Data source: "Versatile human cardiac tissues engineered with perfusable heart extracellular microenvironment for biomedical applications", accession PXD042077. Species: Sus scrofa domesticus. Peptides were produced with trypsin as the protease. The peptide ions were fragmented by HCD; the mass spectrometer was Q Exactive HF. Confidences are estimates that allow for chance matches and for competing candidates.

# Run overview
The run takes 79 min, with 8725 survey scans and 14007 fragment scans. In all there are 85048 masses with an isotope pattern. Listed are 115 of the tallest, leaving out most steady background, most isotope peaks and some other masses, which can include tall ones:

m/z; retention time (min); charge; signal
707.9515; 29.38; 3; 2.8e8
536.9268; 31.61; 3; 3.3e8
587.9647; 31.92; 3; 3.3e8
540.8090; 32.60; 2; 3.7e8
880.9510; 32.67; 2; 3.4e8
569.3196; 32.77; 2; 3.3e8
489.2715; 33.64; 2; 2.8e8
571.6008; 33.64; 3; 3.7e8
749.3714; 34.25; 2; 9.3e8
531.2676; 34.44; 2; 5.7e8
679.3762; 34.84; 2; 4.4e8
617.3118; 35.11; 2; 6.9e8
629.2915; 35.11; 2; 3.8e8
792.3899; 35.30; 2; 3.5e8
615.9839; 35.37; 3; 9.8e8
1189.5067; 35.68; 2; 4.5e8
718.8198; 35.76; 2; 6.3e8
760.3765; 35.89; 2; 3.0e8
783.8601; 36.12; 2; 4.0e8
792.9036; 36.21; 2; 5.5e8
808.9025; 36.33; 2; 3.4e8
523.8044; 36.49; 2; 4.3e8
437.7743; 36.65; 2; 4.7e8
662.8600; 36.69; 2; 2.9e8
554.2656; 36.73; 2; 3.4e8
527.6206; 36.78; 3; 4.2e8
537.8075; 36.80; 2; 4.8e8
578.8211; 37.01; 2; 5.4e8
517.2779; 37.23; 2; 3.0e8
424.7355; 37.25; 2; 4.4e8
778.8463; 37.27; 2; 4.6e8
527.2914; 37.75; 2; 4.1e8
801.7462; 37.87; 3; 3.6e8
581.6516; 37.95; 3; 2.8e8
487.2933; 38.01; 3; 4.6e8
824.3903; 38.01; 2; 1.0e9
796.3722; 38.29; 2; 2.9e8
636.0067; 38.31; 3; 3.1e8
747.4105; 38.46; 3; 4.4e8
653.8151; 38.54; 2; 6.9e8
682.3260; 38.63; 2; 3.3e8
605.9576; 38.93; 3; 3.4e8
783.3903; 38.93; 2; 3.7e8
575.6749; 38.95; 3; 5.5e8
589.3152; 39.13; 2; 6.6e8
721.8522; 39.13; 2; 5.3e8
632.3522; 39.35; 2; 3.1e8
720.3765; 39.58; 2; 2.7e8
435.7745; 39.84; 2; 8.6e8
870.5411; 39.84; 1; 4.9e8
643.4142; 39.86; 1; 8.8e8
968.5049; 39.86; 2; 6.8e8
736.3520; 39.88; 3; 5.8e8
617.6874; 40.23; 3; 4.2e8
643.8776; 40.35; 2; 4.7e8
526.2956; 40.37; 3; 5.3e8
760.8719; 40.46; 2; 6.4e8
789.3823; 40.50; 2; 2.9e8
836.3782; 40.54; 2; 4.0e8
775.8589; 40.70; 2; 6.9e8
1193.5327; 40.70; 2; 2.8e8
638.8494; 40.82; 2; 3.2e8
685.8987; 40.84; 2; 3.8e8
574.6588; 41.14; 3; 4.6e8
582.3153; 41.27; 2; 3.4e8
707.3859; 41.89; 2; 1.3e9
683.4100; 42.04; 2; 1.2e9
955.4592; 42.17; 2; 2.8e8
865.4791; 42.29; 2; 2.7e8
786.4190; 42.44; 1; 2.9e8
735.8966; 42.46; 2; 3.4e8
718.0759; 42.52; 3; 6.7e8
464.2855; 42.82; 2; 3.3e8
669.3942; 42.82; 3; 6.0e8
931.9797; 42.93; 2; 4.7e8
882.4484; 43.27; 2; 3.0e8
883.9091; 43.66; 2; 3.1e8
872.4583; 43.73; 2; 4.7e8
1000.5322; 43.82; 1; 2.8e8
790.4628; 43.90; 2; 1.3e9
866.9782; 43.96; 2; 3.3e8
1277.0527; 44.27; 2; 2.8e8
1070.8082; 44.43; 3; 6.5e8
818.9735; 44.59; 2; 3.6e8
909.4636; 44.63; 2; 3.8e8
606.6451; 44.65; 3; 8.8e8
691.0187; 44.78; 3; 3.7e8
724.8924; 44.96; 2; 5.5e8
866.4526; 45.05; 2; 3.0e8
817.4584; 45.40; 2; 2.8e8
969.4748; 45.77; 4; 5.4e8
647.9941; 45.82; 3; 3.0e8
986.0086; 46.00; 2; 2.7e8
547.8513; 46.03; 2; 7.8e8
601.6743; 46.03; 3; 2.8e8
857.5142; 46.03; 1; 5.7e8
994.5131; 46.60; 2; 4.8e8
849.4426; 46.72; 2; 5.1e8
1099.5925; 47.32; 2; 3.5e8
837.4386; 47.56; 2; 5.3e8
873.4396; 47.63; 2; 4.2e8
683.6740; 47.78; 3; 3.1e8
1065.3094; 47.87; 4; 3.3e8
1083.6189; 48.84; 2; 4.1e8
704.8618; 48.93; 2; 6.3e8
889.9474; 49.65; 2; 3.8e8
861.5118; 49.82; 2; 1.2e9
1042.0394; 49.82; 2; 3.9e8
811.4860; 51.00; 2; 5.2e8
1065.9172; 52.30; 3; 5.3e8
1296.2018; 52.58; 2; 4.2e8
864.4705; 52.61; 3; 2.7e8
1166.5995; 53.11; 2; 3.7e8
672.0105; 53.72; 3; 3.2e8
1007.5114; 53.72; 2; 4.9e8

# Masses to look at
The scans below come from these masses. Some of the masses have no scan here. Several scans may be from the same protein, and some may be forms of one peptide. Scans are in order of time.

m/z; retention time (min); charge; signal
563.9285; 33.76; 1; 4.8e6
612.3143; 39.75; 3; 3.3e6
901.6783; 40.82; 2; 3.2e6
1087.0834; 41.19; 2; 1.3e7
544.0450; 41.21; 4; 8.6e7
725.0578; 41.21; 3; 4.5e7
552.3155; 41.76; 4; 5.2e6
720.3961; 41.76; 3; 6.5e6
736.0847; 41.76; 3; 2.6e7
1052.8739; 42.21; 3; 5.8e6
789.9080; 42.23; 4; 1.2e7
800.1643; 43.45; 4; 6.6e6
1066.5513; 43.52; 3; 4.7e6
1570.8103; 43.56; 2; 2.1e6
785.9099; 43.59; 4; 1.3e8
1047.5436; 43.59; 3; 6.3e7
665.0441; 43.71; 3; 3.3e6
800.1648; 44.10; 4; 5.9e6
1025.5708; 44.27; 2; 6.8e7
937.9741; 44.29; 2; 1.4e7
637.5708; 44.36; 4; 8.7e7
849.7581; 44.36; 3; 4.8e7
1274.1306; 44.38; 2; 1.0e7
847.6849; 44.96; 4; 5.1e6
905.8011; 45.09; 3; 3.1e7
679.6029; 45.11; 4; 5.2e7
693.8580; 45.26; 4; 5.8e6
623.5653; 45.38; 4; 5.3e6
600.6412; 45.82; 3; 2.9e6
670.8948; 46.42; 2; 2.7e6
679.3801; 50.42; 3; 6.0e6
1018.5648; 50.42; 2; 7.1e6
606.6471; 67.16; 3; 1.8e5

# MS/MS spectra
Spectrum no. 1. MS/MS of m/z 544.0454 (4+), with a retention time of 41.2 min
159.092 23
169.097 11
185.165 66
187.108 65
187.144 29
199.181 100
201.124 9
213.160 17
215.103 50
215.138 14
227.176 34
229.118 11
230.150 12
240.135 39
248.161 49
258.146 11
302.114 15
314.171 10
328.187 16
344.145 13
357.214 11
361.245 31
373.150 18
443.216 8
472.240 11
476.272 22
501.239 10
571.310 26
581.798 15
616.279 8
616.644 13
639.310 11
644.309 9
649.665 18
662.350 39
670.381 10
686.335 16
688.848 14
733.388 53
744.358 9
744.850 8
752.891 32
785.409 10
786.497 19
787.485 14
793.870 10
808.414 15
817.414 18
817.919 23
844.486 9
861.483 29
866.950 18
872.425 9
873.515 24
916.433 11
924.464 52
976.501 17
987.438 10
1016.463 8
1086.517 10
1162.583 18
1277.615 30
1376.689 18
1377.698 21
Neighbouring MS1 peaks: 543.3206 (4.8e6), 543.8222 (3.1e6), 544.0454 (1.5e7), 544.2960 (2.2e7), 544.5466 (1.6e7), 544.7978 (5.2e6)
Annotated peaks: {"y2 +TK": 248.161, "y3 +I": 361.245, "y4 +D": 476.272, "y5 +W": 662.350, "y6 +A": 733.388, "y7 +K": 861.483, "y8 +D": 976.501, "y9 +W": 1162.583, "y9++": 581.798, "y10 +D": 1277.615, "y10++": 639.310, "y11 +V": 1376.689, "y11++": 688.848, "y12++ +K": 752.891, "y13++ +E": 817.414, "y14++ +V": 866.950, "y15++ +D": 924.464, "y15+++": 616.644, "y16+++ +V": 649.665, "b2 +IL": 227.176, "y2-H2O": 230.150, "y13-H2O++": 808.414, "a2": 199.181, "int(LV-CO)": 185.165, "int(VD-CO)": 187.108, "int(IT-CO)": 187.144, "int(VE-CO)": 201.124, "int(LV)": 213.160, "int(VD)": 215.103, "int(IT)": 215.138, "int(VE)": 229.118, "int(EK-H2O)": 240.135, "int(EK)": 258.146, "int(DW)": 302.114, "int(VDV)": 314.171, "int(LVD)": 328.187, "int(DVE)": 344.145, "int(VEK)": 357.214, "int(AWD)": 373.150, "int(VDVE)": 443.216, "int(DVEK)": 472.240, "W immonium": 159.092, "y13++ 13C": 817.919, "y11 13C": 1377.698}
ID: ILVDVEKVDWDKAWDITK
How sure: 0.99

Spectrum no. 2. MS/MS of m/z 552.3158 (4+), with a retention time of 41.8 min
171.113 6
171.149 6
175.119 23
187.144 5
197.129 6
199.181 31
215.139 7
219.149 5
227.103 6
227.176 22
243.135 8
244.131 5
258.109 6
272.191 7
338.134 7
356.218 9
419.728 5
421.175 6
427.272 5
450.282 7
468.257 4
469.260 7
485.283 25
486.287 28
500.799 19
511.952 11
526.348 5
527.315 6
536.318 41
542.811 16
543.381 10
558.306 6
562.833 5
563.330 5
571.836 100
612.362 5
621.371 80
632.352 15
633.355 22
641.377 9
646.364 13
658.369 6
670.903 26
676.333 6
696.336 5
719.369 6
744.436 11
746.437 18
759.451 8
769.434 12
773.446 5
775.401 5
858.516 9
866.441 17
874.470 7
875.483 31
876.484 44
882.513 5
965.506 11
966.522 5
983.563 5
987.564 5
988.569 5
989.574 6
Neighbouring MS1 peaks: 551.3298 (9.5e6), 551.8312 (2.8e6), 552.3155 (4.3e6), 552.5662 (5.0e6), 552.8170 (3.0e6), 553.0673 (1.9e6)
Annotated peaks: {"y1 +R": 175.119, "y4++ +VIR": 272.191, "y8++": 500.799, "y9++ +A": 536.318, "y10++ +A": 571.836, "y11++ +V": 621.371, "y12++ +V": 670.903, "y13++ +F": 744.436, "b1 +(cam)-L": 171.113, "b3 +KQ": 427.272, "b5 +EY": 719.369, "b6 +F": 866.441, "b7 +V": 965.506, "y4-NH3": 526.348, "y5-NH3": 641.377, "y6-NH3": 769.434, "y7-NH3": 882.513, "y8-NH3": 983.563, "y9-H2O++": 527.315, "y10-H2O++": 562.833, "y11-H2O++": 612.362, "int(TL-CO)": 187.144, "int(TL-H2O)": 197.129, "int(TL)": 215.139, "int(AAT)": 244.131, "int(QE)": 258.109, "int(QEY)": 421.175, "y10-H2O++ 13C": 563.330}
ID: (cam)-LKQEYFVVAATLQDVIRR
How sure: 0.85

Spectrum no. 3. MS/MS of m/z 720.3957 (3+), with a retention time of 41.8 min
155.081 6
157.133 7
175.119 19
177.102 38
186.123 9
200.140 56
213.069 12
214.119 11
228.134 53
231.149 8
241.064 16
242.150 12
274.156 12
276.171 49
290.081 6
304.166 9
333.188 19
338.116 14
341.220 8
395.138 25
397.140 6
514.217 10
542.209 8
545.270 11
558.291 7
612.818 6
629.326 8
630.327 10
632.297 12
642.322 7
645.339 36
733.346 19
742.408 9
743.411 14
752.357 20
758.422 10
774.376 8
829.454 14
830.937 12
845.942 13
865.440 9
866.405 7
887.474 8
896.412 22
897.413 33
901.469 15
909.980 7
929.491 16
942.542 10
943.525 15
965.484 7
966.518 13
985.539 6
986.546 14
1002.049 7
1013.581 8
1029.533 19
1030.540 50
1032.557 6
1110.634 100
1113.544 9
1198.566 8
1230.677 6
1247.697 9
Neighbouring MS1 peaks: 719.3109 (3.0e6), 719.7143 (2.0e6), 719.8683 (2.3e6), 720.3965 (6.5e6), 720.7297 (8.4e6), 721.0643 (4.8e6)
Annotated peaks: {"y1 +R": 175.119, "y5": 645.339, "y6 +I": 758.422, "y7 +A": 829.454, "y8 +L": 942.542, "y9 +A": 1013.581, "y10 +P": 1110.634, "y11 +H": 1247.697, "y15++": 845.942, "y16++ +Q": 909.980, "y17++ +I": 966.518, "y18++ +A": 1002.049, "b2 +(cam)-VA": 228.134, "b3 +I": 341.220, "y11-NH3": 1230.677, "y16-NH3++": 901.469, "a2": 200.140}
ID: (cam)-VAIQLNDTHPALAIPELMR
How sure: 0.70

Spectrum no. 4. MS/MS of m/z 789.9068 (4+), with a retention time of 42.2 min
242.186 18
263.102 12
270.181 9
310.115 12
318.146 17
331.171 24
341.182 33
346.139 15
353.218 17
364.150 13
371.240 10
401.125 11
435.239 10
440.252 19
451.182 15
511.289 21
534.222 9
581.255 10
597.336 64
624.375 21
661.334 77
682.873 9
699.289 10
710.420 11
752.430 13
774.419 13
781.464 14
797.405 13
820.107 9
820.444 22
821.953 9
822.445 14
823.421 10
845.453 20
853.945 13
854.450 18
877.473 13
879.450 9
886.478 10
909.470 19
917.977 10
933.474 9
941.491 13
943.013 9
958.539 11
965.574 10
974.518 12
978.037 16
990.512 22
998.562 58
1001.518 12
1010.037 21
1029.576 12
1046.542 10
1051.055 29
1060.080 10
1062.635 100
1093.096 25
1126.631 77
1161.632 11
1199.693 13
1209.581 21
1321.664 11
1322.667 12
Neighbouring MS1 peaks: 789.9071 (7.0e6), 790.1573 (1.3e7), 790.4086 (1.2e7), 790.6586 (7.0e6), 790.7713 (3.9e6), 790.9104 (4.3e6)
Annotated peaks: {"y3 +LM(ox)R": 435.239, "y5 +PE": 661.334, "y5++": 331.171, "y6 +I": 774.419, "y7 +A": 845.453, "y8 +L": 958.539, "y9 +A": 1029.576, "y10 +P": 1126.631, "y12++ +TH": 682.873, "y14++ +ND": 797.405, "y15++ +L": 853.945, "y16++ +Q": 917.977, "y17++ +I": 974.518, "y18++ +A": 1010.037, "y22+++": 820.107, "b4": 451.182, "b11": 1209.581, "b12 +I": 1322.667, "y3-CH4SO": 371.240, "y5-CH4SO": 597.336, "y6-CH4SO": 710.420, "y9-CH4SO": 965.574, "y10-CH4SO": 1062.635, "y11-CH4SO": 1199.693, "y15-CH4SO++": 821.953, "y16-NH3++": 909.470, "y18-CH4SO++": 978.037, "y18-NH3++": 1001.518, "y19-NH3++": 1051.055, "b3-H2O": 318.146, "b5-H2O": 534.222, "int(PDK)": 341.182, "int(FDT-H2O)": 346.139, "int(PALA)": 353.218, "int(FDT)": 364.150, "int(PDKV)": 440.252, "int(PDKVA)": 511.289, "int(PDKVAI)": 624.375, "y22+++ 13C": 820.444, "y15++ 13C": 854.450}
ID: TSFDTFPDKVAIQLNDTHPALAIPELM(ox)R
How sure: 0.99

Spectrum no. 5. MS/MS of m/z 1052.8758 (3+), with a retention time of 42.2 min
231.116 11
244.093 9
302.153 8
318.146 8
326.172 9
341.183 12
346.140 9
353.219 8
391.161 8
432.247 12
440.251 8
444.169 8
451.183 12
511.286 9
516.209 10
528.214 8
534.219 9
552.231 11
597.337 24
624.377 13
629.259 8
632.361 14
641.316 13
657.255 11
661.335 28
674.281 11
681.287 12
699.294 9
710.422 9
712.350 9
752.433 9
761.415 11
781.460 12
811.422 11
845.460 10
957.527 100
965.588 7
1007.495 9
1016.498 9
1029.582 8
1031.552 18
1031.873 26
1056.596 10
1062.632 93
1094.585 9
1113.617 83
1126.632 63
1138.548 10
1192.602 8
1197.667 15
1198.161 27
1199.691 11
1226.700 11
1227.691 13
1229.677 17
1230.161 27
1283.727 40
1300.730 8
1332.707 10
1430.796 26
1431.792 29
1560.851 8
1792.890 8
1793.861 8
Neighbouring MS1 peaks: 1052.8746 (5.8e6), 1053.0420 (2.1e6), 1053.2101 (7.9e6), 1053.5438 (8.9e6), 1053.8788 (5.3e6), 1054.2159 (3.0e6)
Same neutral mass as scan 4, in a different charge state and at about the same time. The peaks in common include that scan's b4, y5, y7, y9 and y10.
Annotated peaks: {"y5": 661.335, "y7 +AI": 845.460, "y9 +AL": 1029.582, "y10 +P": 1126.632, "y22++": 1229.677, "b4": 451.183, "b5 +T": 552.231, "b6 +F": 699.294, "b10": 1138.548, "b16": 1792.890, "y5-CH4SO": 597.337, "y6-CH4SO": 710.422, "y7-CH4SO": 781.460, "y9-CH4SO": 965.588, "y10-CH4SO": 1062.632, "y11-CH4SO": 1199.691, "y22-CH4SO++": 1197.667, "b3-H2O": 318.146, "b5-H2O": 534.219, "b6-H2O": 681.287, "b18-NH3++": 1007.495, "y22-CH4SO++ 13C": 1198.161}
ID: TSFDTFPDKVAIQLNDTHPALAIPELM(ox)R
How sure: 0.90
Probably co-isolated: VMAENEFGIGVPVETVDAVK (2+), giving b2 231.116, b3 302.153, y4 432.247, y6 632.361, b6 674.281, y9 957.527, y10 1056.596, y11 1113.617, y12 1226.700, y13 1283.727, y14 1430.796

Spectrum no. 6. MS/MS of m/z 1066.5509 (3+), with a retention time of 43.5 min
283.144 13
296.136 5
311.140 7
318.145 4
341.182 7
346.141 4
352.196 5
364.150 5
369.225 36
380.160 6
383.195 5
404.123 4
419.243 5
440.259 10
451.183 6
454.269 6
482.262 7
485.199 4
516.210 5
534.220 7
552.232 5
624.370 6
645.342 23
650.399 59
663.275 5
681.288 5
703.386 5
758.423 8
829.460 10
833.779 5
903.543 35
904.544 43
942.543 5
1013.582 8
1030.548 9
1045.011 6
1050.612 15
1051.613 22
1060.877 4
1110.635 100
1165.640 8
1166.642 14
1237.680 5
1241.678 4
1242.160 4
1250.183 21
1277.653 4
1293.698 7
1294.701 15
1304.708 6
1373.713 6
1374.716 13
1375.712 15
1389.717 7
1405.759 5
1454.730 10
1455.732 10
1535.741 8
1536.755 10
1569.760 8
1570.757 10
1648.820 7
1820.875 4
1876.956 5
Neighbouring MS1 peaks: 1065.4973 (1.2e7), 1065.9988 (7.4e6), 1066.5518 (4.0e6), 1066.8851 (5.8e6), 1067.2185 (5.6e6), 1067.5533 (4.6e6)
Annotated peaks: {"y3 +LMR": 419.243, "y5 +PE": 645.342, "y6 +I": 758.423, "y7 +A": 829.460, "y8 +L": 942.543, "y9 +A": 1013.582, "y10 +P": 1110.635, "y11 +H(cam)": 1304.708, "y12 +T": 1405.759, "y12++": 703.386, "y18++": 1030.548, "y22++": 1250.183, "b4": 451.183, "b5 +T": 552.232, "b3-H2O": 318.145, "b5-H2O": 534.220, "b6-H2O": 681.288, "precursor-NH3+++": 1060.877, "int(PDK)": 341.182, "int(FDT-H2O)": 346.141, "int(FDT)": 364.150, "int(PDKVAI)": 624.370}
ID: TSFDTFPDKVAIQLNDTH(cam)PALAIPELMR
How sure: 0.40

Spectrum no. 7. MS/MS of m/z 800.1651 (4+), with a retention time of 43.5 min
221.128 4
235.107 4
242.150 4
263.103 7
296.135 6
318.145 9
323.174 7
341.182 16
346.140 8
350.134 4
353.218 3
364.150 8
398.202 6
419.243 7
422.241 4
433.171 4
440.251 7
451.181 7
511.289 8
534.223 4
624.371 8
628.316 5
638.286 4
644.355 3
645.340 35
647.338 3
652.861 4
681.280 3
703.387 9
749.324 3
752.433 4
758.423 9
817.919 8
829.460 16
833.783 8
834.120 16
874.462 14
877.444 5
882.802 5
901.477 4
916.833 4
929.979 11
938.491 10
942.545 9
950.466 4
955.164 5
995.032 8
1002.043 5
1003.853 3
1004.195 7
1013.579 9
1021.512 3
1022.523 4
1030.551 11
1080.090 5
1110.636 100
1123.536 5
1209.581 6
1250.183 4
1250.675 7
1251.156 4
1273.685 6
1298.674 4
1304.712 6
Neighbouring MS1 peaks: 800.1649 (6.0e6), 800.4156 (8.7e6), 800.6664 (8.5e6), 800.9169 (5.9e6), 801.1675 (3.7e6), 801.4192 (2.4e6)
Against scan 4, the neutral mass is about 41.03 Da heavier. Recurring here: scan 4's b4 and b11. Shifted by that mass, divided by the ion's charge: that scan's y12++ to 703.387, y14++ to 817.919, y15++ to 874.462, y16++ to 938.491, y17++ to 995.032.
Annotated peaks: {"y3 +LMR": 419.243, "y5 +PE": 645.340, "y5++": 323.174, "y6 +I": 758.423, "y7 +A": 829.460, "y8 +L": 942.545, "y9 +A": 1013.579, "y10 +P": 1110.636, "y11 +H(cam)": 1304.712, "y11++": 652.861, "y12++ +T": 703.387, "y14++ +ND": 817.919, "y15++ +L": 874.462, "y16++ +Q": 938.491, "y17++ +I": 995.032, "y18++ +A": 1030.551, "y19++ +V": 1080.090, "y22++ +PDK": 1250.183, "y22+++": 833.783, "y23+++ +F": 882.802, "y26+++ +FDT": 1003.853, "b4": 451.181, "b11": 1209.581, "y5-NH3": 628.316, "y16-NH3++": 929.979, "b3-H2O": 318.145, "b4-H2O": 433.171, "b5-H2O": 534.223, "int(SF)": 235.107, "int(IQ)": 242.150, "int(FD)": 263.103, "int(TH(cam))": 296.135, "int(PDK)": 341.182, "int(FDT-H2O)": 346.140, "int(SFD)": 350.134, "int(PALA)": 353.218, "int(FDT)": 364.150, "int(PDKV)": 440.251, "int(PDKVA)": 511.289, "int(PDKVAI)": 624.371, "y22+++ 13C": 834.120, "y26+++ 13C": 1004.195, "y22++ 13C": 1250.675}
ID: TSFDTFPDKVAIQLNDTH(cam)PALAIPELMR
How sure: 0.90

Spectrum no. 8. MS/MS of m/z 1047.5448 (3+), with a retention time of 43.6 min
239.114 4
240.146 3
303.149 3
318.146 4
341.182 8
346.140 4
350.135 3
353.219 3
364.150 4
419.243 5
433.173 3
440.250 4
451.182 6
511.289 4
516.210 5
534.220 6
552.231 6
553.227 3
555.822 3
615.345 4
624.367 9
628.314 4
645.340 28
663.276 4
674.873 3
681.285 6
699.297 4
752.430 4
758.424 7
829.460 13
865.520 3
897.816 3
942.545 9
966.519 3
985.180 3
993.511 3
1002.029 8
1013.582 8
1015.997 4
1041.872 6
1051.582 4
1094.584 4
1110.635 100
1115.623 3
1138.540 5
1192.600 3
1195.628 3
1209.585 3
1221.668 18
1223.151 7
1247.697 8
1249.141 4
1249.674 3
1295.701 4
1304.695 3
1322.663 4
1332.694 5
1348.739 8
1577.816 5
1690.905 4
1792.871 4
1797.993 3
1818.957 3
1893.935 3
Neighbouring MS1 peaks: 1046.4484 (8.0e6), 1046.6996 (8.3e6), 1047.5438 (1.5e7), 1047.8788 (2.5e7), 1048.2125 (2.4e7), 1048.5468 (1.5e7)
Relative to scan 7, the neutral mass is about 57.02 Da lighter. Recurring here: that scan's b11, y3, y5, y6, y7, y8, y9 and y10. Moved by the same mass, divided by the ion's charge: that scan's y11 to 1247.697, y12++ to 674.873, y17++ to 966.519, y18++ to 1002.029, y19++ to 1051.582.
Annotated peaks: {"y3 +LMR": 419.243, "y5 +PE": 645.340, "y6 +I": 758.424, "y7 +A": 829.460, "y8 +L": 942.545, "y9 +A": 1013.582, "y10 +P": 1110.635, "y10++": 555.822, "y11 +H": 1247.697, "y12 +T": 1348.739, "y12++": 674.873, "y14 +ND": 1577.816, "y15 +L": 1690.905, "y16 +Q": 1818.957, "y17++ +I": 966.519, "y18++ +A": 1002.029, "y19++ +V": 1051.582, "y20++ +K": 1115.623, "y22++ +PD": 1221.668, "b4": 451.182, "b5 +T": 552.231, "b6 +F": 699.297, "b10": 1138.540, "b11 +A": 1209.585, "b12 +I": 1322.663, "b16": 1792.871, "b17 +T": 1893.935, "b18++ +H": 1015.997, "y5-NH3": 628.314, "y11-H2O++": 615.345, "b3-H2O": 318.146, "b4-H2O": 433.173, "b5-H2O": 534.220, "b6-H2O": 681.285, "precursor-NH3+++": 1041.872, "int(TH)": 239.114, "int(PDK)": 341.182, "int(FDT-H2O)": 346.140, "int(SFD)": 350.135, "int(PALA)": 353.219, "int(FDT)": 364.150, "int(PDKV)": 440.250, "int(PDKVA)": 511.289}
ID: TSFDTFPDKVAIQLNDTHPALAIPELMR
How sure: 0.99

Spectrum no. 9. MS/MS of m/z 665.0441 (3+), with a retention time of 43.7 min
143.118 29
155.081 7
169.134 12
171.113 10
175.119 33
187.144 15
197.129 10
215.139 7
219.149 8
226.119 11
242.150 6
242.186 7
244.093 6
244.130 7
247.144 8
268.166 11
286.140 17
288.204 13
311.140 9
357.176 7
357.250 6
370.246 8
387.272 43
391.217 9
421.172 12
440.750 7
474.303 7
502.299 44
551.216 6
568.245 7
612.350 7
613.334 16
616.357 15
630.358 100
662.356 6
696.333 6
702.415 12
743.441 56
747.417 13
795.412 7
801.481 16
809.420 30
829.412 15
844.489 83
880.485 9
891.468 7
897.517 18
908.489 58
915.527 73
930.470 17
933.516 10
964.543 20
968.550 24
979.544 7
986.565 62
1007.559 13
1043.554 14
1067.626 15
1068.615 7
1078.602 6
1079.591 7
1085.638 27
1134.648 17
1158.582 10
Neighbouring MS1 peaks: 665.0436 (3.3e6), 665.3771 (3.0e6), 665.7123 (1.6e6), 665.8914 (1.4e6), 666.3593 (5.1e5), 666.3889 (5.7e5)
Annotated peaks: {"y1 +R": 175.119, "y2 +I": 288.204, "y3 +V": 387.272, "y4 +D": 502.299, "y5 +Q": 630.358, "y6 +L": 743.441, "y7 +T": 844.489, "y8 +A": 915.527, "y9 +A": 986.565, "y10 +V": 1085.638, "b2 +LK": 242.186, "b3 +Q": 370.246, "b5 +EY": 662.356, "b6 +F": 809.420, "b7 +V": 908.489, "b8 +V": 1007.559, "b9 +A": 1078.602, "y5-H2O": 612.350, "y5-NH3": 613.334, "y8-H2O": 897.517, "y9-H2O": 968.550, "y10-H2O": 1067.626, "y10-NH3": 1068.615, "b7-NH3": 891.468, "b14-NH3++": 795.412, "int(VA-CO)": 143.118, "int(VA)": 171.113, "int(TL-CO)": 187.144, "int(TL-H2O)": 197.129, "int(TL)": 215.139, "int(FV-CO)": 219.149, "int(AAT-H2O)": 226.119, "int(LQ)": 242.150, "int(QD)": 244.093, "int(AAT)": 244.130, "int(FV)": 247.144, "int(YF)": 311.140, "int(LQD)": 357.176, "int(QEY)": 421.172, "int(QEYF)": 568.245}
ID: LKQEYFVVAATLQDVIR
How sure: 0.99

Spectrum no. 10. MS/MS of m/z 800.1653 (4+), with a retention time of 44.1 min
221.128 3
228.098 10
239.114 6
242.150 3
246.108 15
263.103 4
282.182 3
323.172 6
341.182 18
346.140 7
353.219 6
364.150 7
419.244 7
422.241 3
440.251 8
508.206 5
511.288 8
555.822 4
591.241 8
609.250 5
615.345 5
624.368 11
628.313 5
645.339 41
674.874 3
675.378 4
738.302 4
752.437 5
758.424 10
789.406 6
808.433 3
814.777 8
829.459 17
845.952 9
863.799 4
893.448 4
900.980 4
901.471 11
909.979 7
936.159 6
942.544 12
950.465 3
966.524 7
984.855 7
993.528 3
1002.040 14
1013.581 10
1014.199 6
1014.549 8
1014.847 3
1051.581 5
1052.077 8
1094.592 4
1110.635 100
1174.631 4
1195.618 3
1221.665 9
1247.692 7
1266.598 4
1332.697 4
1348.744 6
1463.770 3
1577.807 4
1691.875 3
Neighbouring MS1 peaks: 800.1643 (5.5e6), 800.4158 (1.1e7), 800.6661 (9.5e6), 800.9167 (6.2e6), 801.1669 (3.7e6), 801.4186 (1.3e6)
The same precursor as scan 7. A modification may sit on another residue here, which would move the fragments between the two sites. The peaks in common include scan 7's y3, y5, y5++, y6, y7, y8, y9 and y10.
Annotated peaks: {"y3 +LMR": 419.244, "y5 +PE": 645.339, "y5++": 323.172, "y6 +I": 758.424, "y7 +A": 829.459, "y8 +L": 942.544, "y9 +A": 1013.581, "y10 +P": 1110.635, "y10++": 555.822, "y11 +H": 1247.692, "y12 +T": 1348.744, "y12++": 674.874, "y13 +D": 1463.770, "y14 +N": 1577.807, "y14++": 789.406, "y15++ +L": 845.952, "y16++ +Q": 909.979, "y17++ +I": 966.524, "y18++ +A": 1002.040, "y19++ +V": 1051.581, "y22++ +PDK": 1221.665, "y22+++": 814.777, "y23+++ +F": 863.799, "y26+++ +FDT": 984.855, "b2 +(cam)-TS": 246.108, "b4 +FD": 508.206, "b5 +T": 609.250, "b11": 1266.598, "y5-NH3": 628.313, "y11-H2O++": 615.345, "y16-H2O++": 900.980, "y16-NH3++": 901.471, "y18-NH3++": 993.528, "b2-H2O": 228.098, "b5-H2O": 591.241, "b6-H2O": 738.302, "int(TH)": 239.114, "int(IQ)": 242.150, "int(FD)": 263.103, "int(PAL)": 282.182, "int(PDK)": 341.182, "int(FDT-H2O)": 346.140, "int(PALA)": 353.219, "int(FDT)": 364.150, "int(PDKV)": 440.251, "int(PDKVA)": 511.288, "int(PDKVAI)": 624.368, "y12++ 13C": 675.378, "y19++ 13C": 1052.077}
ID: (cam)-TSFDTFPDKVAIQLNDTHPALAIPELMR
How sure: 0.70

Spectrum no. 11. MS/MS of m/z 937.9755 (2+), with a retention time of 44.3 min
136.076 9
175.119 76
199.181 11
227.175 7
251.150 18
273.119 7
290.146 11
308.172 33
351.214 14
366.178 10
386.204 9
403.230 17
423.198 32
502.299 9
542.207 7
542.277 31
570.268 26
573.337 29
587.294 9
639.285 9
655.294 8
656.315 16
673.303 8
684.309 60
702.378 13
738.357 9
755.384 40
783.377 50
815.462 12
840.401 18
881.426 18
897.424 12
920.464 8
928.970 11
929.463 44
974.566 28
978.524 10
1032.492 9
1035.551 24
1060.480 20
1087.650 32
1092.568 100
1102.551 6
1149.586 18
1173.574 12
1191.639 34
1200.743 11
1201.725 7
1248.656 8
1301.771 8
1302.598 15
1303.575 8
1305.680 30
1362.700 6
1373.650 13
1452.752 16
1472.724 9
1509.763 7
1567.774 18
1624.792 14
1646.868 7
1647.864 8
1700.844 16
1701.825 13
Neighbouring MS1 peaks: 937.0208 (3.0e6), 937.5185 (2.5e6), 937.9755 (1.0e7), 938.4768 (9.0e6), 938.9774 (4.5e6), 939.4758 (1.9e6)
Annotated peaks: none
ID: unknown

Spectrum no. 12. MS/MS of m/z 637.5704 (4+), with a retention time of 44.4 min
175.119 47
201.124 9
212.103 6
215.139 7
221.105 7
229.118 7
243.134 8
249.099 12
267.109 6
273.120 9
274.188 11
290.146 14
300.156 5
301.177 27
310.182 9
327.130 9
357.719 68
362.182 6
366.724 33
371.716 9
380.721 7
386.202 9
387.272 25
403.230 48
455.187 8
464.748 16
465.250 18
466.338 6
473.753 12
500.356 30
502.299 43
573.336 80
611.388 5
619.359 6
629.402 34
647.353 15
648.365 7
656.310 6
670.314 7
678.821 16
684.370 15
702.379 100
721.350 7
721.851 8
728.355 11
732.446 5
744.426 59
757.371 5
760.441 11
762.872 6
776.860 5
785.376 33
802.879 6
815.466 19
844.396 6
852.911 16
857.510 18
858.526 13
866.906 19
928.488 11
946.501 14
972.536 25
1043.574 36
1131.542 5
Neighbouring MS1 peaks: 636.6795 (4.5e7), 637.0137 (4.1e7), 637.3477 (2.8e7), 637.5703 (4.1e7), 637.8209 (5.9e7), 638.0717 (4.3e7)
Annotated peaks: {"y1 +R": 175.119, "y2 +D": 290.146, "y3 +L": 403.230, "y4 +V": 502.299, "y5 +A": 573.336, "y6 +E": 702.379, "y7 +I": 815.466, "b4": 455.187, "b11++": 678.821, "b12++ +V": 728.355, "b14++ +GG": 785.376, "b15++ +Y": 866.906, "y2-NH3": 273.120, "y3-NH3": 386.202, "y6-H2O": 684.370, "b11-NH3++": 670.314, "b14-NH3++": 776.860, "int(LD-CO)": 201.124, "int(PN)": 212.103, "int(IE-CO)": 215.139, "int(LD)": 229.118, "int(IE)": 243.134, "int(EAV)": 300.156, "int(PND)": 327.130}
ID: (cam)-APNDFKLHDFNVGGYIEAVLDR
How sure: 0.70

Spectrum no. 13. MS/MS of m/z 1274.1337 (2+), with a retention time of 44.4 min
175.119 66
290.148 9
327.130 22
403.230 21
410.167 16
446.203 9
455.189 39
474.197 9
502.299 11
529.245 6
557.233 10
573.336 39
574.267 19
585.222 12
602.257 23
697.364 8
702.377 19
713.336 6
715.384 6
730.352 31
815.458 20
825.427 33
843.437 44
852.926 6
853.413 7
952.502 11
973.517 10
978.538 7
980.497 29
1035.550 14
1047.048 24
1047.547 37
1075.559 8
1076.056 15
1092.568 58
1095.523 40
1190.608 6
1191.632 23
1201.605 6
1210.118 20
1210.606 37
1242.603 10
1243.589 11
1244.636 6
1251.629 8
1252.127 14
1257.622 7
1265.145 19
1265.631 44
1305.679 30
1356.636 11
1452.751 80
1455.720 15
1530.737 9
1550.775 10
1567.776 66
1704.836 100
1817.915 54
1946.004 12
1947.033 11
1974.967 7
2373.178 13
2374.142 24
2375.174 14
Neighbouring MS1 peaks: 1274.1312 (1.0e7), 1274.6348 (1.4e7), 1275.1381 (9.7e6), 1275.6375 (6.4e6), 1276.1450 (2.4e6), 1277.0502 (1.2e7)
Annotated peaks: {"y1 +R": 175.119, "y2 +D": 290.148, "y3 +L": 403.230, "y4 +V": 502.299, "y5 +A": 573.336, "y6 +E": 702.377, "y7 +I": 815.458, "y8 +Y": 978.538, "y9 +G": 1035.550, "y10 +G": 1092.568, "y11 +V": 1191.632, "y12 +N": 1305.679, "y13 +F": 1452.751, "y14 +D": 1567.776, "y15 +H": 1704.836, "y15++": 852.926, "y16 +L": 1817.915, "y17 +K": 1946.004, "y17++": 973.517, "y18++ +F": 1047.048, "y21++ +PND": 1210.118, "b4": 455.189, "b5 +F": 602.257, "b6 +K": 730.352, "b7 +L": 843.437, "b8 +H": 980.497, "b9 +D": 1095.523, "b10 +F": 1242.603, "b11 +N": 1356.636, "b12 +V": 1455.720, "b21": 2373.178, "y21-NH3++": 1201.605, "b7-H2O": 825.427, "a5": 574.267, "a8": 952.502, "precursor-H2O++": 1265.145, "precursor-NH3++": 1265.631, "int(PND)": 327.130, "int(PNDF)": 474.197, "y18++ 13C": 1047.547}
ID: (cam)-APNDFKLHDFNVGGYIEAVLDR
How sure: 0.90

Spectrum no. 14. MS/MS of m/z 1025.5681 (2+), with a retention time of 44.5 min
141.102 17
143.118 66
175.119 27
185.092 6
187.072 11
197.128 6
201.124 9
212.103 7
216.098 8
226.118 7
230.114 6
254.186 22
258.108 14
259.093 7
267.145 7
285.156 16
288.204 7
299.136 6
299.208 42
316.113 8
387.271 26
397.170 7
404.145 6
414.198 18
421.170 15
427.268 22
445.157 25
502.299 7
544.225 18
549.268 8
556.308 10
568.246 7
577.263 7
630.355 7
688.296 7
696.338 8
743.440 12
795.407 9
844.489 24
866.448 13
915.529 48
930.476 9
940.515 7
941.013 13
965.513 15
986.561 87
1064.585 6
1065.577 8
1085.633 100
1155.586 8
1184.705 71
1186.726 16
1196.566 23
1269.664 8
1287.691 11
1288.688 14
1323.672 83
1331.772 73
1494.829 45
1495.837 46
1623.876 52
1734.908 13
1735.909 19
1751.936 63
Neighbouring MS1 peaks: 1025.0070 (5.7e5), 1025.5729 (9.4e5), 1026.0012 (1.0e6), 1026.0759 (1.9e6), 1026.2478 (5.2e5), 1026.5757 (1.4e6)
Relative to scan 9, the neutral mass is about 57.01 Da heavier. The peaks in common include scan 9's y3, y4, y5, y6, y7, y8, y9 and y10. Moved by the same mass: scan 9's b3 to 427.268, b6 to 866.448, b7 to 965.513, b8 to 1064.585.
Annotated peaks: {"y1 +R": 175.119, "y2 +I": 288.204, "y3 +V": 387.271, "y4 +D": 502.299, "y5 +Q": 630.355, "y6 +L": 743.440, "y7 +T": 844.489, "y8 +A": 915.529, "y9 +A": 986.561, "y10 +V": 1085.633, "y11 +V": 1184.705, "y12 +F": 1331.772, "y13 +Y": 1494.829, "y14 +E": 1623.876, "y15 +Q": 1751.936, "y16++ +K": 940.515, "b2 +(cam)-LK": 299.208, "b3 +Q": 427.268, "b4 +E": 556.308, "b6 +YF": 866.448, "b7 +V": 965.513, "b8 +V": 1064.585, "y15-NH3": 1734.908, "a1": 143.118, "int(QE-CO)": 230.114, "int(QE)": 258.108, "int(QEY)": 421.170, "int(KQEY)": 549.268, "y16++ 13C": 941.013, "y13 13C": 1495.837, "y15-NH3 13C": 1735.909}
ID: (cam)-LKQEYFVVAATLQDVIR
How sure: 0.85

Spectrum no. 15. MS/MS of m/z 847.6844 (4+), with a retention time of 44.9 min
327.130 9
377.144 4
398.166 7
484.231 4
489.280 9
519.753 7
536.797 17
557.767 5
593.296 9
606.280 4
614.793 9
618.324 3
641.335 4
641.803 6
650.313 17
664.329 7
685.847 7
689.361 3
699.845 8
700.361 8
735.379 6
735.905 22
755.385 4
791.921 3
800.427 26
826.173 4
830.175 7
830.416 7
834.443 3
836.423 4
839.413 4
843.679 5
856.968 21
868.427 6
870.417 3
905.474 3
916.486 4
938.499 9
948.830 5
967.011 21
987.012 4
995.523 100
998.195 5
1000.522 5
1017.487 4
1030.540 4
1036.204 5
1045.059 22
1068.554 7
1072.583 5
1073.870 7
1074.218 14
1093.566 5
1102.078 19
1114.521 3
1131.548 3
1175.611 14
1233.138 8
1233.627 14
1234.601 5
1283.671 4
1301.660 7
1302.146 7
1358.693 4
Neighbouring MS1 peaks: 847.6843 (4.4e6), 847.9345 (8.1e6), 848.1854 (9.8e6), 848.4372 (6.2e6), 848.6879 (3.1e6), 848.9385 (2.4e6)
Annotated peaks: {"y4": 489.280, "y5 +E": 618.324, "y6 +A": 689.361, "y8 +NL": 916.486, "y9 +R": 1072.583, "y9++": 536.797, "y13++": 735.905, "y14++ +E": 800.427, "y15++ +I": 856.968, "y16++ +Y": 938.499, "y17++ +G": 967.011, "y18++ +G": 995.523, "y19++ +V": 1045.059, "y20++ +N": 1102.078, "y21++ +F": 1175.611, "y22++ +D": 1233.138, "y23++ +H": 1301.660, "y28+++": 1073.870, "b4": 398.166, "b9++": 519.753, "b10++ +F": 593.296, "b11++ +N": 650.313, "b12++ +V": 699.845, "y11-NH3": 1283.671, "y14-NH3++": 791.921, "y18-NH3++": 987.012, "y20-NH3++": 1093.566, "b8-H2O": 905.474, "b11-NH3++": 641.803, "int(PND)": 327.130, "int(NDF)": 377.144}
ID: APNDFKLHDFNVGGYIEAVLDRNLAENISR
How sure: 0.99

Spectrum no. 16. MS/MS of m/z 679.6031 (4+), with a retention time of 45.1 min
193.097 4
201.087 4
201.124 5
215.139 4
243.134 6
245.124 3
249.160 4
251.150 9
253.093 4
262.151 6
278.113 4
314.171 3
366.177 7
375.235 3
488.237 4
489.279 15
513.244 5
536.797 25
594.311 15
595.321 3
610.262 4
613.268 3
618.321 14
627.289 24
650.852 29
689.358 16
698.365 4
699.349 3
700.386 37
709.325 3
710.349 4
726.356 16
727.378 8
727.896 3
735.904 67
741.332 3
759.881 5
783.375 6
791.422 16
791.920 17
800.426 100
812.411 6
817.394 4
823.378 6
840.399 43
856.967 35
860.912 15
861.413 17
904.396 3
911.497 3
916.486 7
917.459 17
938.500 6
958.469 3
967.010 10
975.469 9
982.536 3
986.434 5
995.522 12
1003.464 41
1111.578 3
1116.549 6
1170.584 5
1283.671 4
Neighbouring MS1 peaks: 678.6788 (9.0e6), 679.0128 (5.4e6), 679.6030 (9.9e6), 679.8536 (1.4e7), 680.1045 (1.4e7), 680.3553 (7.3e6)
Relative to scan 15, this peptide measures about 672.33 Da lighter. The peaks in common include scan 15's y8, y9++, y13++, y14++, y15++, y16++, y17++ and y18++.
Annotated peaks: {"y2 +SR": 262.151, "y3 +I": 375.235, "y4 +N": 489.279, "y5 +E": 618.321, "y6 +A": 689.358, "y8 +NL": 916.486, "y9++ +R": 536.797, "y10++ +D": 594.311, "y11++ +L": 650.852, "y12++ +V": 700.386, "y13++ +A": 735.904, "y14++ +E": 800.426, "y15++ +I": 856.967, "y16++ +Y": 938.500, "y17++ +G": 967.010, "y18++ +G": 995.522, "b2 +LH": 251.150, "b3 +D": 366.177, "b4 +F": 513.244, "b5 +N": 627.289, "b6 +V": 726.356, "b7 +G": 783.375, "b8 +G": 840.399, "b9 +Y": 1003.464, "b10 +I": 1116.549, "y2-NH3": 245.124, "y10-NH3": 1170.584, "y11-NH3": 1283.671, "y14-H2O++": 791.422, "y14-NH3++": 791.920, "b5-NH3": 610.262, "b6-NH3": 709.325, "b8-NH3": 823.378, "b9-NH3": 986.434, "b13-H2O++": 699.349, "a6": 698.365, "a9": 975.469, "int(EA)": 201.087, "int(IS)": 201.124, "int(IE-CO)": 215.139, "int(IE)": 243.134, "int(HD)": 253.093, "int(GGY)": 278.113, "int(IEA)": 314.171}
ID: LHDFNVGGYIEAVLDRNLAENISR
How sure: 0.99

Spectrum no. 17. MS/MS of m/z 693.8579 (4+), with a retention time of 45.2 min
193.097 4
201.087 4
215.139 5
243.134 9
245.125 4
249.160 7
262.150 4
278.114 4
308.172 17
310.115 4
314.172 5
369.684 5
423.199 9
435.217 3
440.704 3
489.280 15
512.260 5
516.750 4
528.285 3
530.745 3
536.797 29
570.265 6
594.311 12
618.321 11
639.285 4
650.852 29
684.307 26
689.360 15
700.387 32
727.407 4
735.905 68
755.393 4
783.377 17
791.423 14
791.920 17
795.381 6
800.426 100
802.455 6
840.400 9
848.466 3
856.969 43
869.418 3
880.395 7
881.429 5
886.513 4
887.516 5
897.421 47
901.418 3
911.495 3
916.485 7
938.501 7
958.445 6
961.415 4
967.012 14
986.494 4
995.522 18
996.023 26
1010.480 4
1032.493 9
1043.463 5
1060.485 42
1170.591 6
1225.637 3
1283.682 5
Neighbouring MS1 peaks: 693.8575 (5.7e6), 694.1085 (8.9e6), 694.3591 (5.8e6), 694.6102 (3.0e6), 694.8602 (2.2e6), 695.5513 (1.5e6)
Compared with scan 16, this peptide measures about 57.02 Da heavier. Shared peaks include that scan's y11++, y12++, y13++, y14++, y15++, y16++, y17++ and y18++. Shifted by that mass: scan 16's b2 to 308.172, b3 to 423.199, b4 to 570.265, b5 to 684.307, b6 to 783.377.
Annotated peaks: {"y2 +SR": 262.150, "y4 +NI": 489.280, "y5 +E": 618.321, "y6 +A": 689.360, "y8 +NL": 916.485, "y9++ +R": 536.797, "y10++ +D": 594.311, "y11++ +L": 650.852, "y12++ +V": 700.387, "y13++ +A": 735.905, "y14++ +E": 800.426, "y15++ +I": 856.969, "y16++ +Y": 938.501, "y17++ +G": 967.012, "y18++ +G": 995.522, "b2 +(cam)-LH": 308.172, "b3 +D": 423.199, "b4 +F": 570.265, "b5 +N": 684.307, "b6 +V": 783.377, "b7 +G": 840.400, "b8 +G": 897.421, "b9 +Y": 1060.485, "b9++": 530.745, "y2-NH3": 245.125, "y9-NH3++": 528.285, "y10-NH3": 1170.591, "y11-NH3": 1283.682, "y14-H2O++": 791.423, "y14-NH3++": 791.920, "b8-NH3": 880.395, "b8-NH3++": 440.704, "b9-NH3": 1043.463, "a9": 1032.493, "int(EA)": 201.087, "int(IE-CO)": 215.139, "int(IE)": 243.134, "int(GGY)": 278.114, "int(IEA)": 314.172, "y18++ 13C": 996.023}
ID: (cam)-LHDFNVGGYIEAVLDRNLAENISR
How sure: 0.70

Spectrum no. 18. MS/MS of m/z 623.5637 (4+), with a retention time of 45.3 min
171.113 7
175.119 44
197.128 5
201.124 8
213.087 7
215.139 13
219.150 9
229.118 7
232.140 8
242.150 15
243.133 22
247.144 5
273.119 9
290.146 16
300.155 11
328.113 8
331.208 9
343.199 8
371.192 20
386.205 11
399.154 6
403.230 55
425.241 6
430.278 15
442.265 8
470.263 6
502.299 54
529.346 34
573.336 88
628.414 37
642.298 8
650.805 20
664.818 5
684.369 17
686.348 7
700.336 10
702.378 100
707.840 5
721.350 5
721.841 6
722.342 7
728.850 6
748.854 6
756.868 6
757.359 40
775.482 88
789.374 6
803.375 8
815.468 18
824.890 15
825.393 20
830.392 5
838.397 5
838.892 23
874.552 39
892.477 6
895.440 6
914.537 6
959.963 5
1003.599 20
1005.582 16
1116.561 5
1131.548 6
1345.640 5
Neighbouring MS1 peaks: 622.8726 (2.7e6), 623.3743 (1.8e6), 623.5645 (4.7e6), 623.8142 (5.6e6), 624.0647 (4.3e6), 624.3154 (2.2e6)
Compared with scan 13, the neutral mass is about 56.03 Da lighter. Shared peaks include that scan's y1, y2, y3, y4, y5, y6 and y7. Moved by the same mass: scan 13's b4 to 399.154.
Annotated peaks: {"y1 +R": 175.119, "y2 +D": 290.146, "y3 +L": 403.230, "y4 +V": 502.299, "y5 +A": 573.336, "y6 +E": 702.378, "y7 +I": 815.468, "b4": 399.154, "b11++": 650.805, "b12++ +V": 700.336, "b13++ +G": 728.850, "b14++ +G": 757.359, "b15++ +Y": 838.892, "b16++ +I": 895.440, "b17++ +E": 959.963, "y2-NH3": 273.119, "y3-NH3": 386.205, "y6-H2O": 684.369, "b11-NH3++": 642.298, "b14-NH3++": 748.854, "int(AV)": 171.113, "int(LD-CO)": 201.124, "int(PN(deam))": 213.087, "int(IE-CO)": 215.139, "int(LD)": 229.118, "int(IE)": 243.133, "int(EAV)": 300.155, "int(PN(deam)D)": 328.113}
ID: APN(deam)DFKLHDFNVGGYIEAVLDR
How sure: 0.90

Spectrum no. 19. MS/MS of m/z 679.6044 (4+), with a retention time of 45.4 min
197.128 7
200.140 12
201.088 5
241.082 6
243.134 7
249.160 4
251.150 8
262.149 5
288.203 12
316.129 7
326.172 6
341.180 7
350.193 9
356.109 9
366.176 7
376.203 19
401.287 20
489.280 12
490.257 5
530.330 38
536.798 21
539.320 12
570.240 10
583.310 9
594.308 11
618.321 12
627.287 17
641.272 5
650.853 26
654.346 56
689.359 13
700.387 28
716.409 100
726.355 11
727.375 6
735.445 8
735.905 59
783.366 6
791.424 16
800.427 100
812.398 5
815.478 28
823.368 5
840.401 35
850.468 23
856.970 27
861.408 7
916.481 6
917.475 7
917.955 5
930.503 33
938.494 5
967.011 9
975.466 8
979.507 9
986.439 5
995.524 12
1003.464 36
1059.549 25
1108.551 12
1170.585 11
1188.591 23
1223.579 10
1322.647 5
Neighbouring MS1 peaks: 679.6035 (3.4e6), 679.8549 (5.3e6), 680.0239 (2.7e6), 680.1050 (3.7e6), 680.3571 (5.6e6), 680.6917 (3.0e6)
Same precursor as scan 16 and at about the same time. Recurring here: that scan's y11++, y12++, y13++, y14++, y15++, y16++, y17++ and y18++.
Annotated peaks: {"y2 +SR": 262.149, "y4 +NI": 489.280, "y5 +E": 618.321, "y6 +A": 689.359, "y8 +NL": 916.481, "y9++ +R": 536.798, "y10++ +D": 594.308, "y11++ +L": 650.853, "y12++ +V": 700.387, "y13++ +A": 735.905, "y14++ +E": 800.427, "y15++ +I": 856.970, "y16++ +Y": 938.494, "y17++ +G": 967.011, "y18++ +G": 995.524, "b2 +LH": 251.150, "b3 +D": 366.176, "b5 +FN": 627.287, "b6 +V": 726.355, "b8 +GG": 840.401, "b9 +Y": 1003.464, "y10-NH3": 1170.585, "y14-H2O++": 791.424, "b8-NH3": 823.368, "b9-NH3": 986.439, "a9": 975.466, "int(EA)": 201.088, "int(IE)": 243.134}
ID: LHDFNVGGYIEAVLDRNLAENISR
How sure: 0.99

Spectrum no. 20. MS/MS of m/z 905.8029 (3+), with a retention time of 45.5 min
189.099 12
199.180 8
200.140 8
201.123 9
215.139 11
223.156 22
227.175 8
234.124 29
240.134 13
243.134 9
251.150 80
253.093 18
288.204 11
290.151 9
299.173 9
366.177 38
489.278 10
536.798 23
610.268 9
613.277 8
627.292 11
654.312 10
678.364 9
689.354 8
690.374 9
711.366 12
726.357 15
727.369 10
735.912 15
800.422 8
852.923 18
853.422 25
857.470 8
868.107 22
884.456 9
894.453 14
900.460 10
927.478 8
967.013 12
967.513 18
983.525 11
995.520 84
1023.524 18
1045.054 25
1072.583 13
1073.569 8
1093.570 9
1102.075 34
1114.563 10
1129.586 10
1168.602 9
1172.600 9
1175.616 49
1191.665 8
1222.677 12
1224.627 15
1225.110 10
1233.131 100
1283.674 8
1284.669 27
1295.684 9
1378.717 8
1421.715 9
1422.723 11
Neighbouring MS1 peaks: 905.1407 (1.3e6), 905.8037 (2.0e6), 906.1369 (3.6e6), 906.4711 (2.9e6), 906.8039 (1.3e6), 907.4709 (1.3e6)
The same neutral mass as scan 19, in a different charge state and at about the same time. Recurring here: that scan's b6, y4, y6, y9++, y13++, y14++, y17++ and y18++.
Annotated peaks: {"y4": 489.278, "y6 +AE": 689.354, "y9 +RNL": 1072.583, "y9++": 536.798, "y13++": 735.912, "y14++ +E": 800.422, "y17++ +GYI": 967.013, "y18++ +G": 995.520, "y19++ +V": 1045.054, "y20++ +N": 1102.075, "y21++ +F": 1175.616, "y22++ +D": 1233.131, "y23+++ +H": 868.107, "b2 +LH": 251.150, "b3 +D": 366.177, "b5 +FN": 627.292, "b6 +V": 726.357, "b16++": 900.460, "y11-NH3": 1283.674, "y20-NH3++": 1093.570, "y22-NH3++": 1224.627, "b5-NH3": 610.268, "a2": 223.156, "int(IS)": 201.123, "int(IE-CO)": 215.139, "int(IE)": 243.134, "int(HD)": 253.093, "int(NLA)": 299.173, "y17++ 13C": 967.513}
ID: LHDFNVGGYIEAVLDRNLAENISR
How sure: 0.99

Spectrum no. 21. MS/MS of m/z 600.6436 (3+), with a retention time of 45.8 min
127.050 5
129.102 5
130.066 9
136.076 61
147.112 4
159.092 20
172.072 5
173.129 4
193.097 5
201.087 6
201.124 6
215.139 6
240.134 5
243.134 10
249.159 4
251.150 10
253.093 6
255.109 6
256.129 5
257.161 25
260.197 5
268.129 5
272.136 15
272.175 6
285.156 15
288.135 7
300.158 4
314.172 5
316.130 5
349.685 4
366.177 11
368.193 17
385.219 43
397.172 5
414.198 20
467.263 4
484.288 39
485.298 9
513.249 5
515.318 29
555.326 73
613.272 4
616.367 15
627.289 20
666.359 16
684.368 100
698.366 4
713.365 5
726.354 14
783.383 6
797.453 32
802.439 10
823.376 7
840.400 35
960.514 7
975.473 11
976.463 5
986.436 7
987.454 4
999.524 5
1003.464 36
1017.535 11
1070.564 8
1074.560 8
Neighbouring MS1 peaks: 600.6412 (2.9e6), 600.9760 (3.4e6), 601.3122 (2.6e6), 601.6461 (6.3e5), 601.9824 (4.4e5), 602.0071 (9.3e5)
Compared with scan 16, the neutral mass is about 915.47 Da lighter. Shared peaks include that scan's b2, b3, b4, b5, b6, b7, b8 and b9.
Annotated peaks: {"y2 +D(-h2o)R": 272.136, "y3 +L": 385.219, "y4 +V": 484.288, "y5 +A": 555.326, "y6 +E": 684.368, "y7 +I": 797.453, "y8 +Y": 960.514, "y9 +G": 1017.535, "y10 +G": 1074.560, "b2 +LH": 251.150, "b3 +D": 366.177, "b4 +F": 513.249, "b5 +N": 627.289, "b6 +V": 726.354, "b7 +G": 783.383, "b8 +G": 840.400, "b9 +Y": 1003.464, "y2-NH3": 255.109, "y3-NH3": 368.193, "y4-NH3": 467.263, "y6-H2O": 666.359, "y9-H2O": 999.524, "b8-NH3": 823.376, "b9-NH3": 986.436, "a6": 698.366, "a9": 975.473, "int(EA)": 201.087, "int(IE-CO)": 215.139, "int(IE)": 243.134, "int(HD)": 253.093, "int(EAV)": 300.158, "int(IEA)": 314.172, "Y immonium": 136.076}
ID: LHDFNVGGYIEAVLD(-h2o)R
How sure: 0.90

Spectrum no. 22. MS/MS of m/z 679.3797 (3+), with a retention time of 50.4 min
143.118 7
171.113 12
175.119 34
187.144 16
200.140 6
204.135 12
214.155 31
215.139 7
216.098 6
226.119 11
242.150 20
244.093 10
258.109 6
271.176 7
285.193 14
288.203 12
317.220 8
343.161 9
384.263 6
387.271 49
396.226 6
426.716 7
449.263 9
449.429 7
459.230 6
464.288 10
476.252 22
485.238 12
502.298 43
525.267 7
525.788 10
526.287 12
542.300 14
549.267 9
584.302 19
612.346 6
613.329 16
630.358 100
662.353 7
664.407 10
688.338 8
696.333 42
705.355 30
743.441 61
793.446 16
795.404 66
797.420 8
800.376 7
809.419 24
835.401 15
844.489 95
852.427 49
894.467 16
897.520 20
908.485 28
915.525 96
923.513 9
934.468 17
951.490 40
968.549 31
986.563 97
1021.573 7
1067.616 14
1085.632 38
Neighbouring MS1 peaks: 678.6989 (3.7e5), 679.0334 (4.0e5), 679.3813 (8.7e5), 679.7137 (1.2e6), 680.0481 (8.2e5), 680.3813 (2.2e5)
Relative to scan 14, this peptide measures about 14.00 Da lighter. Shared peaks include that scan's y3, y4, y5, y6, y7, y8, y9 and y10. Moved by the same mass: scan 14's b6 to 852.427, b7 to 951.490.
Annotated peaks: {"y1 +R": 175.119, "y2 +I": 288.203, "y3 +V": 387.271, "y4 +D": 502.298, "y5 +Q": 630.358, "y6 +L": 743.441, "y7 +T": 844.489, "y8 +A": 915.525, "y9 +A": 986.563, "y10 +V": 1085.632, "b2 +(carb)-LK": 285.193, "b5 +QEY": 705.355, "b6 +F": 852.427, "b6++": 426.716, "b7 +V": 951.490, "b7++": 476.252, "b8++ +V": 525.788, "y2-NH3": 271.176, "y5-H2O": 612.346, "y5-NH3": 613.329, "y8-H2O": 897.520, "y8-H2O++": 449.263, "y9-H2O": 968.549, "y10-H2O": 1067.616, "b3-NH3": 396.226, "b4-NH3": 525.267, "b6-NH3": 835.401, "b7-NH3": 934.468, "int(VA-CO)": 143.118, "int(VA)": 171.113, "int(TL-CO)": 187.144, "int(LQ-CO)": 214.155, "int(TL)": 215.139, "int(QD-CO)": 216.098, "int(LQ)": 242.150, "int(QD)": 244.093, "int(QE)": 258.109, "int(QDV)": 343.161, "int(KQEY)": 549.267, "b8++ 13C": 526.287}
ID: (carb)-LKQEYFVVAATLQDVIR
How sure: 0.90

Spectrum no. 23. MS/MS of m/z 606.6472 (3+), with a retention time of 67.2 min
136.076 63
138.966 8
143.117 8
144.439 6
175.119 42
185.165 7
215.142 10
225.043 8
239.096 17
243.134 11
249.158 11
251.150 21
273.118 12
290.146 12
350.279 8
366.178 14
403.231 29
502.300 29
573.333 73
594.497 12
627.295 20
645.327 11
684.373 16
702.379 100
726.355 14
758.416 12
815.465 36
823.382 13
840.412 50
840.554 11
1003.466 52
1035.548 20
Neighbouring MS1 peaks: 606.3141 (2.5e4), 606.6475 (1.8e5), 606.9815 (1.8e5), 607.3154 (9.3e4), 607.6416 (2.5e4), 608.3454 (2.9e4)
Compared with scan 21, the neutral mass is about 18.01 Da heavier. The peaks in common include that scan's b2, b3, b5, b6 and b9. Moved by the same mass: scan 21's y2 to 290.146, y3 to 403.231, y4 to 502.300, y5 to 573.333, y6 to 702.379.
Annotated peaks: {"y1 +R": 175.119, "y2 +D": 290.146, "y3 +L": 403.231, "y4 +V": 502.300, "y5 +A": 573.333, "y6 +E": 702.379, "y7 +I": 815.465, "y9 +GY": 1035.548, "b2 +LH": 251.150, "b3 +D": 366.178, "b5 +FN": 627.295, "b6 +V": 726.355, "b9 +GGY": 1003.466, "y2-NH3": 273.118, "y6-H2O": 684.373, "b8-NH3": 823.382, "int(IE)": 243.134, "Y immonium": 136.076}
ID: LHDFNVGGYIEAVLDR
How sure: 0.99

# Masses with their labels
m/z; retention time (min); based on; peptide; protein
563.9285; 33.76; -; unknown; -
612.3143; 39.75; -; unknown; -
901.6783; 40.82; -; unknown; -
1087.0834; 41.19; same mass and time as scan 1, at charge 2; ILVDVEKVDWDKAWDITK; Alpha-1,4 glucan phosphorylase (A0A4X1V5I1)
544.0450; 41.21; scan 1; ILVDVEKVDWDKAWDITK; Alpha-1,4 glucan phosphorylase (A0A4X1V5I1)
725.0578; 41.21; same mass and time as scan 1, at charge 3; ILVDVEKVDWDKAWDITK; Alpha-1,4 glucan phosphorylase (A0A4X1V5I1)
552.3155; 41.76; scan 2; (cam)-LKQEYFVVAATLQDVIRR; Alpha-1,4 glucan phosphorylase (A0A4X1V5I1)
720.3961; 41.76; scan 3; (cam)-VAIQLNDTHPALAIPELMR (uncertain); Alpha-1,4 glucan phosphorylase (A0A4X1V5I1), if the peptide is right
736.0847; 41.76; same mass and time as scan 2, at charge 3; (cam)-LKQEYFVVAATLQDVIRR; Alpha-1,4 glucan phosphorylase (A0A4X1V5I1)
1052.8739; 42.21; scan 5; TSFDTFPDKVAIQLNDTHPALAIPELM(ox)R; Alpha-1,4 glucan phosphorylase (A0A4X1V5I1)
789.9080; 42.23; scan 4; TSFDTFPDKVAIQLNDTHPALAIPELM(ox)R; Alpha-1,4 glucan phosphorylase (A0A4X1V5I1)
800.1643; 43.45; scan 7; TSFDTFPDKVAIQLNDTH(cam)PALAIPELMR; Alpha-1,4 glucan phosphorylase (A0A4X1V5I1)
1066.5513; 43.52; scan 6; TSFDTFPDKVAIQLNDTH(cam)PALAIPELMR (only a guess); Alpha-1,4 glucan phosphorylase (A0A4X1V5I1), if the peptide is right
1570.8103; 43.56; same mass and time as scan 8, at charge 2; TSFDTFPDKVAIQLNDTHPALAIPELMR; Alpha-1,4 glucan phosphorylase (A0A4X1V5I1)
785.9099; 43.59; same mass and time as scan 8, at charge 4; TSFDTFPDKVAIQLNDTHPALAIPELMR; Alpha-1,4 glucan phosphorylase (A0A4X1V5I1)
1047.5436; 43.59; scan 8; TSFDTFPDKVAIQLNDTHPALAIPELMR; Alpha-1,4 glucan phosphorylase (A0A4X1V5I1)
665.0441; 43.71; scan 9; LKQEYFVVAATLQDVIR; Alpha-1,4 glucan phosphorylase (A0A4X1V5I1)
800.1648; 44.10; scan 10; (cam)-TSFDTFPDKVAIQLNDTHPALAIPELMR (uncertain); Alpha-1,4 glucan phosphorylase (A0A4X1V5I1), if the peptide is right
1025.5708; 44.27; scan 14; (cam)-LKQEYFVVAATLQDVIR; Alpha-1,4 glucan phosphorylase (A0A4X1V5I1)
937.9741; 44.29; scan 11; unknown; -
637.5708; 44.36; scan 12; (cam)-APNDFKLHDFNVGGYIEAVLDR (uncertain); Alpha-1,4 glucan phosphorylase (A0A4X1V5I1), if the peptide is right
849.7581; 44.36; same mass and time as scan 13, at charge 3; (cam)-APNDFKLHDFNVGGYIEAVLDR; Alpha-1,4 glucan phosphorylase (A0A4X1V5I1)
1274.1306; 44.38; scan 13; (cam)-APNDFKLHDFNVGGYIEAVLDR; Alpha-1,4 glucan phosphorylase (A0A4X1V5I1)
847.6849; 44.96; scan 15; APNDFKLHDFNVGGYIEAVLDRNLAENISR; Alpha-1,4 glucan phosphorylase (A0A4X1V5I1)
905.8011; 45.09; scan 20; LHDFNVGGYIEAVLDRNLAENISR; Alpha-1,4 glucan phosphorylase (A0A4X1V5I1)
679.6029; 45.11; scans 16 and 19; LHDFNVGGYIEAVLDRNLAENISR; Alpha-1,4 glucan phosphorylase (A0A4X1V5I1)
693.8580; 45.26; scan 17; (cam)-LHDFNVGGYIEAVLDRNLAENISR (uncertain); Alpha-1,4 glucan phosphorylase (A0A4X1V5I1), if the peptide is right
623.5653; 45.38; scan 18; APN(deam)DFKLHDFNVGGYIEAVLDR; Alpha-1,4 glucan phosphorylase (A0A4X1V5I1)
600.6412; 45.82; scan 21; LHDFNVGGYIEAVLD(-h2o)R; Alpha-1,4 glucan phosphorylase (A0A4X1V5I1)
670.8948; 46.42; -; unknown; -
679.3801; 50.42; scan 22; (carb)-LKQEYFVVAATLQDVIR; Alpha-1,4 glucan phosphorylase (A0A4X1V5I1)
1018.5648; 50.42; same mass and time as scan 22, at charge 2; (carb)-LKQEYFVVAATLQDVIR; Alpha-1,4 glucan phosphorylase (A0A4X1V5I1)
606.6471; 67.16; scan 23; LHDFNVGGYIEAVLDR; Alpha-1,4 glucan phosphorylase (A0A4X1V5I1)

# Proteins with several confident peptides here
- Scans 1, 2, 4, 5, 7, 8, 9, 13, 14, 15, 16, 18, 19, 20, 21, 22 and 23: 8 peptides of Alpha-1,4 glucan phosphorylase (A0A4X1V5I1). These scans cover residues 249-278, 294-311 and 325-370 of its 843 residues. Scans 3, 6, 10, 12 and 17 may belong here too.